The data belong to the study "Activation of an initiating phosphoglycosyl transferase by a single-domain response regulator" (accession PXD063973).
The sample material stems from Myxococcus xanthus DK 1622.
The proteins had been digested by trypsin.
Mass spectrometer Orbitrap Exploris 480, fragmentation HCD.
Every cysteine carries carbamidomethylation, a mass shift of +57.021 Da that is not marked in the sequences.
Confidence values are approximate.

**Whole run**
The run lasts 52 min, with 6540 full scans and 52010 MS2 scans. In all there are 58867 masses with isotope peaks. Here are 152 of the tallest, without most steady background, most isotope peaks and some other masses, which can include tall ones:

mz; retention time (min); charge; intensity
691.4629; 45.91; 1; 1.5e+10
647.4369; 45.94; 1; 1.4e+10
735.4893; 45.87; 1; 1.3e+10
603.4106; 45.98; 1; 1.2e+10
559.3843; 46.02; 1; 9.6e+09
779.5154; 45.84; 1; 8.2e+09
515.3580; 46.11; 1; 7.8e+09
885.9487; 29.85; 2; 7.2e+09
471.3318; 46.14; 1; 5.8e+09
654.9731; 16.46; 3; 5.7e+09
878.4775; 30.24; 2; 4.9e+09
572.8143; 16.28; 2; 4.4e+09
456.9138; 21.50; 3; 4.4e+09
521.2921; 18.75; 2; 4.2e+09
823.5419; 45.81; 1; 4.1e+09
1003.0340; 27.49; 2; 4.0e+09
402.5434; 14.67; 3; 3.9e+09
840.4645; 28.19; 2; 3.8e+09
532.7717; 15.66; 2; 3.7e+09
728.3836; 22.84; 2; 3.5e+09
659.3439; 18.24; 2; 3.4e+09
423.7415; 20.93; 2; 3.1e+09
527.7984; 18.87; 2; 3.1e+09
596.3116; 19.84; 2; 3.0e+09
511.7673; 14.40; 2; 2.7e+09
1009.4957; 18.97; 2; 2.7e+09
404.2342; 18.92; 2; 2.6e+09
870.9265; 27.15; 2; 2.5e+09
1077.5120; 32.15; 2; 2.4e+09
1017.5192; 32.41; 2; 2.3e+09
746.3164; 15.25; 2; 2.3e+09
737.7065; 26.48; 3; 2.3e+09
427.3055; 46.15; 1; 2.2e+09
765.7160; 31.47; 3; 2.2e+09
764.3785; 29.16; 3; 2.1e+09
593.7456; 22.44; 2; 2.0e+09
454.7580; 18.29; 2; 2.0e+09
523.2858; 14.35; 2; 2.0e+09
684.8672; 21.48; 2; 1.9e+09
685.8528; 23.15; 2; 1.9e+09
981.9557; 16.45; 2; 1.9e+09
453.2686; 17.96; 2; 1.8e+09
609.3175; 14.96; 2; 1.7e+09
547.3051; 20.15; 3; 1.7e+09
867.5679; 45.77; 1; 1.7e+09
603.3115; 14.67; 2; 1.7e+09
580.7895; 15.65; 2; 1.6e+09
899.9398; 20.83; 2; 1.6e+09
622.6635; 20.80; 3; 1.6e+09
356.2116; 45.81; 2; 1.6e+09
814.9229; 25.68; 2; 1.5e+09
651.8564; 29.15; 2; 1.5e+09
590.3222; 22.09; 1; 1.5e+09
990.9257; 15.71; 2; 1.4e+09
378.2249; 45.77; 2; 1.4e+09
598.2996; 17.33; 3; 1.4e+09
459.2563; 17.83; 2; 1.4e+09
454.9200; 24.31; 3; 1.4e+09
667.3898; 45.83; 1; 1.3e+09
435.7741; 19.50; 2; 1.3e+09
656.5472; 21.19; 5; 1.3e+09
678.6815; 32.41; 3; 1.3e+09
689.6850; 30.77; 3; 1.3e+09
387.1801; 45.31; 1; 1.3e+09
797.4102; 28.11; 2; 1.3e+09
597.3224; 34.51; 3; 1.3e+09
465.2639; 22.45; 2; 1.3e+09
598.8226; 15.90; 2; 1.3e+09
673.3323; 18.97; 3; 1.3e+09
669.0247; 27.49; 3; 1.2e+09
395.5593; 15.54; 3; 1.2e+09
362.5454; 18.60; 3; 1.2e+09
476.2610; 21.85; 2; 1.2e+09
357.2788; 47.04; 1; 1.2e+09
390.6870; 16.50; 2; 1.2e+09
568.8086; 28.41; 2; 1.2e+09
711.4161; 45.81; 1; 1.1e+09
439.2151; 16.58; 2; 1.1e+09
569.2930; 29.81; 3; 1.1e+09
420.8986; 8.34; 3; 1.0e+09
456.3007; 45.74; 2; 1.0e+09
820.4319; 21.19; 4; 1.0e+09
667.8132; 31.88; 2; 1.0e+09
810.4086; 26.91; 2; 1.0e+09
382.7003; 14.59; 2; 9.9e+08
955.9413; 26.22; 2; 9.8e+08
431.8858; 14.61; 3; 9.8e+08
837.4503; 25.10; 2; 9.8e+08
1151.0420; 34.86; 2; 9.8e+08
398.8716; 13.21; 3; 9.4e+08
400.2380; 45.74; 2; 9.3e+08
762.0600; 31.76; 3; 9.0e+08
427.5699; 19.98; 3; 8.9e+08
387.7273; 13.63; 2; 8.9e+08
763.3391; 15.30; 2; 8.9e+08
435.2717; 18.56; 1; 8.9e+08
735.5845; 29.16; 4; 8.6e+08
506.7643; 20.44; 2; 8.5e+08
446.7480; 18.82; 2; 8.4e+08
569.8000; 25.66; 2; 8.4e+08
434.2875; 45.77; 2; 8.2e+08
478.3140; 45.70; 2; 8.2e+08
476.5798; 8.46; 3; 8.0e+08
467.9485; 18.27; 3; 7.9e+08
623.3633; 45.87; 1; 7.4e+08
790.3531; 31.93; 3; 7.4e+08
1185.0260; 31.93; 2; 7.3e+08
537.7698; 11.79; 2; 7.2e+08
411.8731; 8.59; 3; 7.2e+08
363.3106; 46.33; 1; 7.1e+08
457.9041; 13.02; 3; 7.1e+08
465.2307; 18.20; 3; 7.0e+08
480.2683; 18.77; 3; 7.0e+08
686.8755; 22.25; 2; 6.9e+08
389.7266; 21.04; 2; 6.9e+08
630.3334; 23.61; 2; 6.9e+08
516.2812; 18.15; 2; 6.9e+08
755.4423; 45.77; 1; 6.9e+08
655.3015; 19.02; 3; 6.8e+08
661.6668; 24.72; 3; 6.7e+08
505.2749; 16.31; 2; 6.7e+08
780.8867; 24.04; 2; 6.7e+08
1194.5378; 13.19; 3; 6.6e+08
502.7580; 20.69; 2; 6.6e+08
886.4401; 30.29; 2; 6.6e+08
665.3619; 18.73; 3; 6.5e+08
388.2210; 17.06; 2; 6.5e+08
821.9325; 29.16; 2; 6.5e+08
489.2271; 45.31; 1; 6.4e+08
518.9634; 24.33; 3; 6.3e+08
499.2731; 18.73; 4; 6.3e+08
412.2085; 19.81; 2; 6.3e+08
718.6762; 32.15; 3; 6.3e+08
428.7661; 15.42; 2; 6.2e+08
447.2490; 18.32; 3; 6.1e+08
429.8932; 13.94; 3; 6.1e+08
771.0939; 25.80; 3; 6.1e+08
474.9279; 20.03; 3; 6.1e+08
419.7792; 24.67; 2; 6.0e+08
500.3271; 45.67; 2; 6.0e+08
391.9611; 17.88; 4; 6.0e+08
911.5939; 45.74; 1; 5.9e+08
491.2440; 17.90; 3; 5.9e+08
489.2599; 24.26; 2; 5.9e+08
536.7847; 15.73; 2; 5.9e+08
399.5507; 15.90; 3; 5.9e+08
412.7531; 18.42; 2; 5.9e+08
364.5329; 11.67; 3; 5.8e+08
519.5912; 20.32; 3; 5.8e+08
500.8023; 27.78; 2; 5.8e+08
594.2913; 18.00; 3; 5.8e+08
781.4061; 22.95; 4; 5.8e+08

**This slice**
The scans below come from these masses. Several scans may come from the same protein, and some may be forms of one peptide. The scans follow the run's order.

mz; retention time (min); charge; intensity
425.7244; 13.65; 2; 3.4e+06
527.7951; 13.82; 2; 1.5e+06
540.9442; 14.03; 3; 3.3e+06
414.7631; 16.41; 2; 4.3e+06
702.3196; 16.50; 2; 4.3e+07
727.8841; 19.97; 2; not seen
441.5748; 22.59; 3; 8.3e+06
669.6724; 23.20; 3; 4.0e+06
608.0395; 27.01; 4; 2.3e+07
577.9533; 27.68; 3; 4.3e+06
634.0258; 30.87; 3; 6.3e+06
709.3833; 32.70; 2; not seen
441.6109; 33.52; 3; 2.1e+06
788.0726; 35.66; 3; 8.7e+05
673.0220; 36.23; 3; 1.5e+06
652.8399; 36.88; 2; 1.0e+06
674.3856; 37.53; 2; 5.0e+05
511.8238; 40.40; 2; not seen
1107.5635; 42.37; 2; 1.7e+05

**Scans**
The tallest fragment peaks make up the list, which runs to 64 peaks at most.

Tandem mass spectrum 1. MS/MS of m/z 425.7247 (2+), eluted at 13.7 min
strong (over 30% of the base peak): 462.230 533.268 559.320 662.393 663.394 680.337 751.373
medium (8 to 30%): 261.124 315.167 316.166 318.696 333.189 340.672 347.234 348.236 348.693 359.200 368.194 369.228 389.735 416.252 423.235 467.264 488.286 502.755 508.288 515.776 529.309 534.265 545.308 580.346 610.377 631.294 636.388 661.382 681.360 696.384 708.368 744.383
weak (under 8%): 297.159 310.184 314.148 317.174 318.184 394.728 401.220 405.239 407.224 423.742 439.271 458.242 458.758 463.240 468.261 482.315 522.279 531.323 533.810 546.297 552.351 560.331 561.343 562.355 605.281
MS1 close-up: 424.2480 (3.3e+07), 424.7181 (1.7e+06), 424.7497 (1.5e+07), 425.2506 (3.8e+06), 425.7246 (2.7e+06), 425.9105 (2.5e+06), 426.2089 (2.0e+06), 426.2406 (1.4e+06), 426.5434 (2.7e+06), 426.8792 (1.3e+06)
Proposed sequence: VAFAESAR, almost certain
From: histidine kinase (MXAN_0712, Q1DEE3)
Assignments: y6 = 680.337; y5 = 533.268; y7 = 751.373; y4 = 462.230; y3 = 333.189; y6++ = 340.672; b3 = 318.184

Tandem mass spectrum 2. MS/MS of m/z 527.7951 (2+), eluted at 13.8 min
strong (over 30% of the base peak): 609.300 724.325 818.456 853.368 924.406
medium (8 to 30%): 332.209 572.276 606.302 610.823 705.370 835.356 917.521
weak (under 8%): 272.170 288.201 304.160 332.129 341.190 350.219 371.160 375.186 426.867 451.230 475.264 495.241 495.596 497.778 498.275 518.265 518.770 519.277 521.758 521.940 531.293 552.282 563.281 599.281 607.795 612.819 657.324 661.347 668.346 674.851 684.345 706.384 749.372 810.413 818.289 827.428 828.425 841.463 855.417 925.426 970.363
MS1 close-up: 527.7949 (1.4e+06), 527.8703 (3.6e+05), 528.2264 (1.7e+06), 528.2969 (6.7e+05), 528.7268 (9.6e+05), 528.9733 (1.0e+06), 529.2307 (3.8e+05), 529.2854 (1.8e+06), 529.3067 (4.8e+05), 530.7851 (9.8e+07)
Proposed sequence: HVLVMQATR, almost certain
From: BatD protein (MXAN_5660, Q1D0M5)
Assignments: y7 = 818.456; y8 = 917.521; y6 = 705.370; y5 = 606.302; b3-H2O = 332.209; parent-NH3++ = 519.277; b3 = 350.219; y4 = 475.264
Probably co-isolated: MAEDGTFER, 2+, precursor 528.23. Ions: y2 = 304.160; b3 = 332.129; y3 = 451.230; y5 = 609.300; y6 = 724.325; y7 = 853.368; y8 = 924.406

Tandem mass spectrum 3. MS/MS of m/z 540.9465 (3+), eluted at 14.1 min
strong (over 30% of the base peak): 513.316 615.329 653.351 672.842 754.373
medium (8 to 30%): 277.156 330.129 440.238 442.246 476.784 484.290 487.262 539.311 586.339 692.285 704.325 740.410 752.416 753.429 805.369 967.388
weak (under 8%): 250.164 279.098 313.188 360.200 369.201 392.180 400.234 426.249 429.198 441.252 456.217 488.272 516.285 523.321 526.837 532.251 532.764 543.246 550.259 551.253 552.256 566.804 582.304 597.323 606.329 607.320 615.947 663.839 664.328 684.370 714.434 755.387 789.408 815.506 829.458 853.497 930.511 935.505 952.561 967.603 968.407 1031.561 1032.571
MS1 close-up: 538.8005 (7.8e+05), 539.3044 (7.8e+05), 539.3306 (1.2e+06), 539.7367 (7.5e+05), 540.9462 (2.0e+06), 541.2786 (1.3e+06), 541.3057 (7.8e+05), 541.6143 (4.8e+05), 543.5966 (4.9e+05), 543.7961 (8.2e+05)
Proposed sequence: IYDPTTTDKVSPQR, almost certain
From: BatD protein (MXAN_5660, Q1D0M5)
Assignments: y11++ = 615.329; y12++ = 672.842; y13++ = 754.373; b2 = 277.156; y4 = 487.262; y5 = 586.339; y8 = 930.511; y7 = 829.458; y12-H2O++ = 663.839; y6 = 714.434; y11-H2O++ = 606.329; y10++ = 566.804; y3 = 400.234; y9++ = 516.285; y12-NH3++ = 664.328; y9 isotope = 1032.571; y9 = 1031.561; b3 = 392.180

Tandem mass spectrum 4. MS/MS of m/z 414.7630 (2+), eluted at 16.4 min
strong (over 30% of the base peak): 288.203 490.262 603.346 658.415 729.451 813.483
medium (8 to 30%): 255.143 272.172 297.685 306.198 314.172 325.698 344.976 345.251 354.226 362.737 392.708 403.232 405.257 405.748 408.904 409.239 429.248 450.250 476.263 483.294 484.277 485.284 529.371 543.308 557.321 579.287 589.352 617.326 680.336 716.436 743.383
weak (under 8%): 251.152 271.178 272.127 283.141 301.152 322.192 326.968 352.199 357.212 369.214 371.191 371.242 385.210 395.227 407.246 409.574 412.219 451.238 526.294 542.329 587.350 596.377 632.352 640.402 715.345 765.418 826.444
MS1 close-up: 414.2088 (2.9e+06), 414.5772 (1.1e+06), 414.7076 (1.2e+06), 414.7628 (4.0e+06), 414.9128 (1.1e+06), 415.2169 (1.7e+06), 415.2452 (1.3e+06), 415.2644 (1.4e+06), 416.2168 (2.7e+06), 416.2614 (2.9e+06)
Proposed sequence: VAEAIVVK, almost certain
From: histidine kinase (MXAN_0712, Q1DEE3)
Assignments: y7 = 729.451; y6 = 658.415; y5 = 529.371; y3 = 345.251; b5 = 484.277; y6-H2O = 640.402; b4 = 371.191
Probably co-isolated: KDGKPLLSDLR, 3+, precursor 414.58. Ions: y2 = 288.203; b3 = 301.152; y3 = 403.232; b4 = 429.248; y4 = 490.262; y5 = 603.346; y6 = 716.436; y7 = 813.483

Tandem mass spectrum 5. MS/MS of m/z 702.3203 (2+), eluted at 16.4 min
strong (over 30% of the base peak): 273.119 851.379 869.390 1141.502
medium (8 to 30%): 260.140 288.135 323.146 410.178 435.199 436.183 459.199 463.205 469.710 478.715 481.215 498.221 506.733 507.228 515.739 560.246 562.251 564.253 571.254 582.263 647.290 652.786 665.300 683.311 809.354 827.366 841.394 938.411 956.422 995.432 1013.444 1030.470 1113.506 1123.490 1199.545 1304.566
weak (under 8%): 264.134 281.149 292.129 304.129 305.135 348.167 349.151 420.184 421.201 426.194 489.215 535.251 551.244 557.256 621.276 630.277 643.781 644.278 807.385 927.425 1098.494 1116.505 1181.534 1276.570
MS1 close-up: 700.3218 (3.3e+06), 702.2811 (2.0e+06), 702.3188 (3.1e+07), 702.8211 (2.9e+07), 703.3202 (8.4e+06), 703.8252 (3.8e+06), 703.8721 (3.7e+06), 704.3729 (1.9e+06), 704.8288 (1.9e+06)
Proposed sequence: VYWEQQYGSLM, about even
From: Putative endonuclease Z1 domain-containing protein (MXAN_3602, Q1D6D3), if the peptide is right
Assignments: b9 = 1141.502; y10 = 1304.566; y7-NH3 = 809.354; b4-H2O = 560.246; a9 = 1113.506; b9-H2O = 1123.490

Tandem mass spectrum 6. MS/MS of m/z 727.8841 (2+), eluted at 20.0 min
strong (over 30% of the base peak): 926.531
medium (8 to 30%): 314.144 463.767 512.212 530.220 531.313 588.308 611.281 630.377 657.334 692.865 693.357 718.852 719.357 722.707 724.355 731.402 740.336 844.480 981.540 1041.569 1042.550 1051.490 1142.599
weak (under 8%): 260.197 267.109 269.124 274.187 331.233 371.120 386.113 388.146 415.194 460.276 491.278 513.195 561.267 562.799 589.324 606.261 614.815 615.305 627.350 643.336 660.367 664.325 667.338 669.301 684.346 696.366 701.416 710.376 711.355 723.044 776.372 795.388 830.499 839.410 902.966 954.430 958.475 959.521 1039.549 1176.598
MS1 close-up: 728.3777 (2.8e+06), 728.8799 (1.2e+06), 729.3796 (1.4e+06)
Proposed sequence: SSLDAHLAAGLGSAGK, highly likely
From: Luciferase-like monooxygenase family protein (MXAN_3937, Q1D5F6)
Assignments: parent-NH3++ = 719.357; y9 = 731.402; b6 = 611.281; y11 = 981.540; y10 = 844.480; b7 = 724.355; a7 = 696.366; y7 = 589.324; y11++ = 491.278; y8-NH3 = 643.336; y8 = 660.367; b8 = 795.388

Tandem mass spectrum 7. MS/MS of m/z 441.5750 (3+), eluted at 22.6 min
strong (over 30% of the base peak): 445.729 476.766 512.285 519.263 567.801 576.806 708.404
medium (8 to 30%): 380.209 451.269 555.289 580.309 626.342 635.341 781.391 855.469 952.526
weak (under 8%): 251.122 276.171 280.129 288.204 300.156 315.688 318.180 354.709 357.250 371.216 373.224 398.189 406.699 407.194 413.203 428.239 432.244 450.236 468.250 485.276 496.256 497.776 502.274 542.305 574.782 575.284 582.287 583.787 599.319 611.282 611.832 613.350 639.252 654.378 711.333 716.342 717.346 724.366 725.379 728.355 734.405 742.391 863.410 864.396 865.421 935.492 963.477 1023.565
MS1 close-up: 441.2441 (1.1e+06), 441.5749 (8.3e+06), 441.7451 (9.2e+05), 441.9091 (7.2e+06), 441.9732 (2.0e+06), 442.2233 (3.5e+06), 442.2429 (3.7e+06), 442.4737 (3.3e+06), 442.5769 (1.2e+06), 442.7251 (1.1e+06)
Proposed sequence: AVEAPFKEYIR, almost certain
From: Luciferase-like monooxygenase family protein (MXAN_3937, Q1D5F6)
Assignments: y7++ = 476.766; y9-H2O++ = 567.801; y9++ = 576.806; y8++ = 512.285; y5 = 708.404; y4 = 580.309; y7 = 952.526; y6 = 855.469; y10++ = 626.342; y3 = 451.269; b5 = 468.250; y6++ = 428.239; y5++ = 354.709; int(PFK) = 373.224; b3 = 300.156; y8 = 1023.565; y7-NH3 = 935.492; int(FK) = 276.171; b5-H2O = 450.236; y2 = 288.204

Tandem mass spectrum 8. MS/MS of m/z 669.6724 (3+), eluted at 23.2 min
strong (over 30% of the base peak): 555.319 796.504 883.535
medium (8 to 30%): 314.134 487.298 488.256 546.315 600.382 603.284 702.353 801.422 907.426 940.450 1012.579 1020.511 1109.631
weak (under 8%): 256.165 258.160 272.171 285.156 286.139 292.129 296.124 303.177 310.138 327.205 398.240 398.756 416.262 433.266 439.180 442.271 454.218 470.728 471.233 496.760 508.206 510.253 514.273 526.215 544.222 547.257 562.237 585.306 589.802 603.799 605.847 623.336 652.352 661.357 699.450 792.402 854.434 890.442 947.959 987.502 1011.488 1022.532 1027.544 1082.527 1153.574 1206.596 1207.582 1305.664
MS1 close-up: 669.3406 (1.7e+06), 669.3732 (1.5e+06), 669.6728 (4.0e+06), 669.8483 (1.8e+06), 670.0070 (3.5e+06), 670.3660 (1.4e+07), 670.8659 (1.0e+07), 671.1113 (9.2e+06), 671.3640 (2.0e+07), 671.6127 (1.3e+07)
Proposed sequence: IDAPSHSQALWVVDGQQR, highly likely
From: GmrSD restriction endonucleases N-terminal domain-containing protein (MXAN_0098, Q1DG42)
Assignments: y6 = 702.353; y5 = 603.284; y7 = 801.422; b10 = 1020.511; y4 = 488.256; b9 = 907.426; y8 = 987.502; b11 = 1206.596; y2 = 303.177; b11++ = 603.799; b9++ = 454.218; y4-NH3 = 471.233; b12 = 1305.664; y15++ = 854.434

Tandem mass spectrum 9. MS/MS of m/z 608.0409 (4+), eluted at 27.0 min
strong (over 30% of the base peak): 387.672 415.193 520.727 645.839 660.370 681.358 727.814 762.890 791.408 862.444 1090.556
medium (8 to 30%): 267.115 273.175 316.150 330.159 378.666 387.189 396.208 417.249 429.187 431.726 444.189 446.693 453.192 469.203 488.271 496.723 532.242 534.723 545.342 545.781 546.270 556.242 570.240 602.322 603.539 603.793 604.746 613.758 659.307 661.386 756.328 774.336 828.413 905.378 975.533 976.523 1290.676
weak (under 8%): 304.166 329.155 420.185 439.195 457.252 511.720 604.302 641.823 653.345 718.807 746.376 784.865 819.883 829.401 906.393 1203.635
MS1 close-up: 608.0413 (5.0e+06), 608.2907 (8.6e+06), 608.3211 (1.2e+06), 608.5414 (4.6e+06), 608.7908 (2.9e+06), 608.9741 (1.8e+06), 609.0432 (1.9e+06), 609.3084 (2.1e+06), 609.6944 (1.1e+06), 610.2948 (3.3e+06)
Proposed sequence: not identified

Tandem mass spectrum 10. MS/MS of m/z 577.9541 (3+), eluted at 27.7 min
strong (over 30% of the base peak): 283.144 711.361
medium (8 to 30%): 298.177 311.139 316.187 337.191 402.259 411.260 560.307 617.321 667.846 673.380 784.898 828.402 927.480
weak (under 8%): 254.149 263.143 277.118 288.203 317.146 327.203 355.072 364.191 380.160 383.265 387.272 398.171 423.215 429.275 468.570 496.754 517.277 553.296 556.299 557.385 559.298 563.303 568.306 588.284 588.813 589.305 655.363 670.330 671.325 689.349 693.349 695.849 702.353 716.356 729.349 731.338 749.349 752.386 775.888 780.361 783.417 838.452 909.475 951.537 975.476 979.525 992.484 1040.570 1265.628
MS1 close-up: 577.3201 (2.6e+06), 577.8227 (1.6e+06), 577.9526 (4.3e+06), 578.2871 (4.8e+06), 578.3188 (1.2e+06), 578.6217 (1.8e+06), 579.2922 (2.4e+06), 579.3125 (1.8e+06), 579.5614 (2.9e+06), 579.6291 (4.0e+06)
Proposed sequence: YFSTGALFGDVGDARR, almost certain
From: Luciferase-like monooxygenase family protein (MXAN_3937, Q1D5F6)
Assignments: y14++ = 711.361; a2 = 283.144; y15++ = 784.898; y13++ = 667.846; y12++ = 617.321; y8-NH3 = 828.402; b2 = 311.139; y6++ = 337.191; y6 = 673.380; y3 = 402.259; y10++ = 553.296; y14-H2O++ = 702.353; y9++ = 496.754; y11++ = 588.813; y6-H2O = 655.363; int(STGA) = 317.146; y15-H2O++ = 775.888; y8++ = 423.215; y9-NH3 = 975.476; b3-H2O = 380.160; y5-H2O = 556.299; y4 = 517.277; y9 = 992.484; b3 = 398.171

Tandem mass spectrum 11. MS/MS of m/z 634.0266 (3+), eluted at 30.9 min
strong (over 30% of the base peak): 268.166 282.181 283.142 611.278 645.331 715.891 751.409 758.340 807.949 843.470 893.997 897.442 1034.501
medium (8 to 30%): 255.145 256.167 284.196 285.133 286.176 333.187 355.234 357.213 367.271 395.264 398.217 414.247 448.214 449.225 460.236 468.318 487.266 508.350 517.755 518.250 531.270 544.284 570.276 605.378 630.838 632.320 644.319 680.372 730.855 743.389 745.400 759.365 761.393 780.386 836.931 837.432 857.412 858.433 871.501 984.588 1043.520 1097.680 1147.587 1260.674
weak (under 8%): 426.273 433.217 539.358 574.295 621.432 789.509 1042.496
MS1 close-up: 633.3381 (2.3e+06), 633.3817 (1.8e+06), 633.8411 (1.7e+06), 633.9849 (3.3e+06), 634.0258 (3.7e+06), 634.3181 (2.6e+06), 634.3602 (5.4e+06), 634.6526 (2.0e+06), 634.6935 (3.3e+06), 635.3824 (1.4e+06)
Proposed sequence: ITALAAVLLHPEQEPAAR, almost certain
From: GmrSD restriction endonucleases N-terminal domain-containing protein (MXAN_0098, Q1DG42)
Assignments: y8 = 897.442; y14++ = 751.409; y16++ = 843.470; b3-H2O = 268.166; y13++ = 715.891; y9 = 1034.501; y15++ = 807.949; y17++ = 893.997; y12++ = 680.372; y9++ = 517.755; b3 = 286.176; y11++ = 630.838; y10 = 1147.587; y4 = 414.247; y11 = 1260.674; int(AVL) = 284.196; int(LAAV) = 355.234; y8++ = 449.225; int(TALA) = 357.213; int(ALA) = 256.167; y10++ = 574.295
Probably co-isolated: PALLLLTGPSAGR, 2+, precursor 633.38. Ions: b3 = 282.181; b4 = 395.264; y5 = 487.266; b5 = 508.350; y6 = 544.284; b6 = 621.432; y7 = 645.331; y9 = 871.501; y10 = 984.588

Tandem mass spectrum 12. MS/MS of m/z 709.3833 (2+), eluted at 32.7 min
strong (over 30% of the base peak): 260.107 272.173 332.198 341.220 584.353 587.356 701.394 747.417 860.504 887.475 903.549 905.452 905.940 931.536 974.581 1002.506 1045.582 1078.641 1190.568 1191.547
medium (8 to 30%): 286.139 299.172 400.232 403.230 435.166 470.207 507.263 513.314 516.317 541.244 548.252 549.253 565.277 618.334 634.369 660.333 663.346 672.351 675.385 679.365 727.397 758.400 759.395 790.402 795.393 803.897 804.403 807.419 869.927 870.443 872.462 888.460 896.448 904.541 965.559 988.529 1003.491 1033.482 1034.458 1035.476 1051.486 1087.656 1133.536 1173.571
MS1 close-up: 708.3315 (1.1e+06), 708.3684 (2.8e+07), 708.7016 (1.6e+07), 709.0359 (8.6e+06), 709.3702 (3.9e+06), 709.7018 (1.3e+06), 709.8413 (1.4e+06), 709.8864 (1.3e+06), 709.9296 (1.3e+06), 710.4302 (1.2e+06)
Proposed sequence: GMALNALYALQPR, almost certain
From: GmrSD restriction endonucleases N-terminal domain-containing protein (MXAN_0098, Q1DG42)
Assignments: y6 = 747.417; y9 = 1045.582; y7 = 860.504; b3 = 260.107; y8 = 931.536; y2 = 272.173; y5 = 584.353; b9 = 905.452; int(ALN) = 299.172; y3 = 400.232; b5-NH3 = 470.207; y4 = 513.314; b6-NH3 = 541.244

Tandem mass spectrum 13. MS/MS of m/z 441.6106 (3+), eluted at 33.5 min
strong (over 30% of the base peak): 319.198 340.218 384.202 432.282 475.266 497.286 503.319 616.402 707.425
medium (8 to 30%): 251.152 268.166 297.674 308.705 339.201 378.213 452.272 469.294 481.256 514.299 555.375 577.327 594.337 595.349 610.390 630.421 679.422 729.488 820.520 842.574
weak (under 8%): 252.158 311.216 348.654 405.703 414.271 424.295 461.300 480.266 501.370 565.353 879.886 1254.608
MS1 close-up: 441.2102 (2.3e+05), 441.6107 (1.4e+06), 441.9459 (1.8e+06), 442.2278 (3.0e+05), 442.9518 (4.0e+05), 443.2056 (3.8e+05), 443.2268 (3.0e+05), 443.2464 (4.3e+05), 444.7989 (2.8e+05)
Proposed sequence: FVHLPILALTAK, almost certain
From: histidine kinase (MXAN_0712, Q1DEE3)
Assignments: y5 = 503.319; y6 = 616.402; b3 = 384.202; b4 = 497.286; b6 = 707.425; y3 = 319.198; y4 = 432.282; b5 = 594.337; int(HL) = 251.152; b5++ = 297.674; y7 = 729.488; a4 = 469.294; y6++ = 308.705; y4-H2O = 414.271

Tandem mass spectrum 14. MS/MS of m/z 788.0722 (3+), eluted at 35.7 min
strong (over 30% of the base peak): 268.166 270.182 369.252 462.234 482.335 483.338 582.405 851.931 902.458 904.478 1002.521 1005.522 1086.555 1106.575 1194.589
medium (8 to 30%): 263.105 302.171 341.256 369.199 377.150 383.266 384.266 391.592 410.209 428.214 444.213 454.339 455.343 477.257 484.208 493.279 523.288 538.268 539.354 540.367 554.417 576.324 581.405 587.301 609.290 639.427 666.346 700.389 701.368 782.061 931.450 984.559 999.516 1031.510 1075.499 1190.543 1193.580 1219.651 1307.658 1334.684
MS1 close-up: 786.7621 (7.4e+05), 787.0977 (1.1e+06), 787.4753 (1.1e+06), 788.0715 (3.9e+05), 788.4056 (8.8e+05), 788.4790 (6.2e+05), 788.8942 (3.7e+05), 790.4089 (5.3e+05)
Proposed sequence: SGTLSITPAEADITTGFLFAGHR, almost certain
From: BatD protein (MXAN_5660, Q1D0M5)
Assignments: y16++ = 851.931; y17++ = 902.458; y10 = 1106.575; y19++ = 1002.521; y8 = 904.478; y9 = 1005.522; y5 = 587.301; b5-H2O = 428.214; y12 = 1334.684; int(PAEAD) = 484.208; y11 = 1219.651; y6 = 700.389; y3 = 369.199; int(TLS) = 302.171

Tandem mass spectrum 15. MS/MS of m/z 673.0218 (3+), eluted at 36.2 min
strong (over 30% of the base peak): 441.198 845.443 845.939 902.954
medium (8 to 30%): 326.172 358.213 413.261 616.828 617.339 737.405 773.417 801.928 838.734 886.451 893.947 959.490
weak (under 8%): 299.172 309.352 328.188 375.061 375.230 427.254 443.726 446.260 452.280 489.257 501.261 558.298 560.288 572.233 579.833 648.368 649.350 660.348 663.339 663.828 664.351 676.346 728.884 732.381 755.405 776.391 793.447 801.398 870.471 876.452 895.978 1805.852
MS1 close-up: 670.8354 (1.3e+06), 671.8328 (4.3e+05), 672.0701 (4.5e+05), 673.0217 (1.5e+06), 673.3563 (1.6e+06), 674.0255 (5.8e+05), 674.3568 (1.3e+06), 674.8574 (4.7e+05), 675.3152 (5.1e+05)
Proposed sequence: VLDSEQLLGWLDRYPGR, almost certain
From: GmrSD restriction endonucleases N-terminal domain-containing protein (MXAN_0098, Q1DG42)
Assignments: y15++ = 902.954; y14++ isotope = 845.939; y14++ = 845.443; y16++ = 959.490; y12++ = 737.405; y13++ = 801.928; y10++ = 616.828; y15-H2O++ = 893.947; y9++ = 560.288; b3 = 328.188; y12-NH3++ = 728.884; y7 = 876.452; y5 = 648.368

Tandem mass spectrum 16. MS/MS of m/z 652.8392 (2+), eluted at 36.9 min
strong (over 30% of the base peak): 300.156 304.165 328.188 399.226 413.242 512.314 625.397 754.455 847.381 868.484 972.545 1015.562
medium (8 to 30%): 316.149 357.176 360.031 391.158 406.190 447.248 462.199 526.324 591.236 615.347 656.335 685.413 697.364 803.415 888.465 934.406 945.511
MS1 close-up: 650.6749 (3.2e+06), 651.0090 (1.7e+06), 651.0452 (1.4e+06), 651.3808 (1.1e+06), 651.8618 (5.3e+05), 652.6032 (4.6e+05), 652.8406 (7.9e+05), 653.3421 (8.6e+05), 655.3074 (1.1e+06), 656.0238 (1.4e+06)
Proposed sequence: VIDALIENFAEA, almost certain
From: Knr4/Smi1-like domain-containing protein (MXAN_1627, Q1DBU4)
Assignments: b4 = 399.226; b5 = 512.314; int(IDA) = 300.156; int(IDAL) = 413.242; b8 = 868.484; b3 = 328.188; b9 = 1015.562; b6 = 625.397; int(ENFA) = 462.199; y8-H2O = 888.465

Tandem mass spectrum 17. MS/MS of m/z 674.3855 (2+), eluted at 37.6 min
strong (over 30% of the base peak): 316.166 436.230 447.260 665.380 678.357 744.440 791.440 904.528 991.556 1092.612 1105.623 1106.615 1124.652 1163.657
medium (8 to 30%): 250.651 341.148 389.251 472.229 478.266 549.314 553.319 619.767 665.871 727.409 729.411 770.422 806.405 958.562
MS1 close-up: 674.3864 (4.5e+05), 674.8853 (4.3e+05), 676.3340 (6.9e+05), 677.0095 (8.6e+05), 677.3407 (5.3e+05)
Proposed sequence: ALATSLLELGFGR, almost certain
From: GmrSD restriction endonucleases N-terminal domain-containing protein (MXAN_0098, Q1DG42)
Assignments: y7 = 791.440; parent-H2O++ = 665.380; y9 = 991.556; y6 = 678.357; y10 = 1092.612; y4 = 436.230; y8 = 904.528; parent-NH3++ = 665.871; y5 = 549.314

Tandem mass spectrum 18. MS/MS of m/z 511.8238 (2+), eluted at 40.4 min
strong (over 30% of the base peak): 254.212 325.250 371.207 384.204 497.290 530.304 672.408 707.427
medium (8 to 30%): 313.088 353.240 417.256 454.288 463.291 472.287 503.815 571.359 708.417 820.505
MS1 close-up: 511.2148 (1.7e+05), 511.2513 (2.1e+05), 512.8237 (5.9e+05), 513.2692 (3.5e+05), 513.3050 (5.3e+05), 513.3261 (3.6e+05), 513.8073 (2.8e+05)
Against scan 13, this peptide measures about 300.18 Da lighter. Shared peaks include scan 13's b3, b4 and b6.
Proposed sequence: FVHLPILAL, almost certain
From: histidine kinase (MXAN_0712, Q1DEE3)
Assignments: b6 = 707.427; b3 = 384.204; b4 = 497.290; b7 = 820.505

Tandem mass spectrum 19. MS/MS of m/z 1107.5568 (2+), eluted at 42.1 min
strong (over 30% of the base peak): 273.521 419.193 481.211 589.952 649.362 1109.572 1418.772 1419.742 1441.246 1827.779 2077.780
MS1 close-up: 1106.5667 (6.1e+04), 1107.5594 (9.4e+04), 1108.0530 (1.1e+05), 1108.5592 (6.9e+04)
Proposed sequence: VDFGVDYPLVMESLPYLEK, about even
From: Luciferase-like monooxygenase family protein (MXAN_3937, Q1D5F6), if the peptide is right
Assignments: y12 = 1418.772; y5 = 649.362; b4 = 419.193; y9 = 1109.572

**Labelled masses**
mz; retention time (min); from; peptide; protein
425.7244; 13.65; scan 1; VAFAESAR; histidine kinase (Q1DEE3)
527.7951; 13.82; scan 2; HVLVMQATR; BatD protein (Q1D0M5)
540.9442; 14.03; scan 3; IYDPTTTDKVSPQR; BatD protein (Q1D0M5)
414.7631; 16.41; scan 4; VAEAIVVK; histidine kinase (Q1DEE3)
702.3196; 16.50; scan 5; VYWEQQYGSLM (uncertain); Putative endonuclease Z1 domain-containing protein (Q1D6D3), if the peptide is right
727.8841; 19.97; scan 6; SSLDAHLAAGLGSAGK; Luciferase-like monooxygenase family protein (Q1D5F6)
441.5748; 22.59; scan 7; AVEAPFKEYIR; Luciferase-like monooxygenase family protein (Q1D5F6)
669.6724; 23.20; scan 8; IDAPSHSQALWVVDGQQR; GmrSD restriction endonucleases N-terminal domain-containing protein (Q1DG42)
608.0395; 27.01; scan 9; no label; -
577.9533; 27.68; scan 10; YFSTGALFGDVGDARR; Luciferase-like monooxygenase family protein (Q1D5F6)
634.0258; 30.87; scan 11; ITALAAVLLHPEQEPAAR; GmrSD restriction endonucleases N-terminal domain-containing protein (Q1DG42)
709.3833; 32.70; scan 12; GMALNALYALQPR; GmrSD restriction endonucleases N-terminal domain-containing protein (Q1DG42)
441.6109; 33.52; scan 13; FVHLPILALTAK; histidine kinase (Q1DEE3)
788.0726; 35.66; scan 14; SGTLSITPAEADITTGFLFAGHR; BatD protein (Q1D0M5)
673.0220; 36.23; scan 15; VLDSEQLLGWLDRYPGR; GmrSD restriction endonucleases N-terminal domain-containing protein (Q1DG42)
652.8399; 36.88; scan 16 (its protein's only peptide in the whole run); VIDALIENFAEA; Knr4/Smi1-like domain-containing protein (Q1DBU4) (rests on one peptide)
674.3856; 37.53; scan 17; ALATSLLELGFGR; GmrSD restriction endonucleases N-terminal domain-containing protein (Q1DG42)
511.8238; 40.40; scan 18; FVHLPILAL; histidine kinase (Q1DEE3)
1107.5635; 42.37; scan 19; VDFGVDYPLVMESLPYLEK (uncertain); Luciferase-like monooxygenase family protein (Q1D5F6), if the peptide is right

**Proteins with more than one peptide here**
- Scans 1, 4, 13 and 18: 4 peptides of histidine kinase (MXAN_0712, Q1DEE3). These scans cover residues 1781-1788, 1858-1865 and 1904-1915 of its 1967 residues.
- Scans 2, 3 and 14: 3 peptides of BatD protein (MXAN_5660, Q1D0M5). These scans cover residues 99-107, 267-289 and 365-378 of its 624 residues.
- Scans 6, 7 and 10: 3 peptides of Luciferase-like monooxygenase family protein (MXAN_3937, Q1D5F6). These scans cover residues 262-288 and 310-325 of its 366 residues. Scan 19 may belong here too.
- Scans 8, 11, 12, 15 and 17: 5 peptides of GmrSD restriction endonucleases N-terminal domain-containing protein (MXAN_0098, Q1DG42). These scans cover residues 79-114, 147-163, 235-247 and 404-416 of its 557 residues.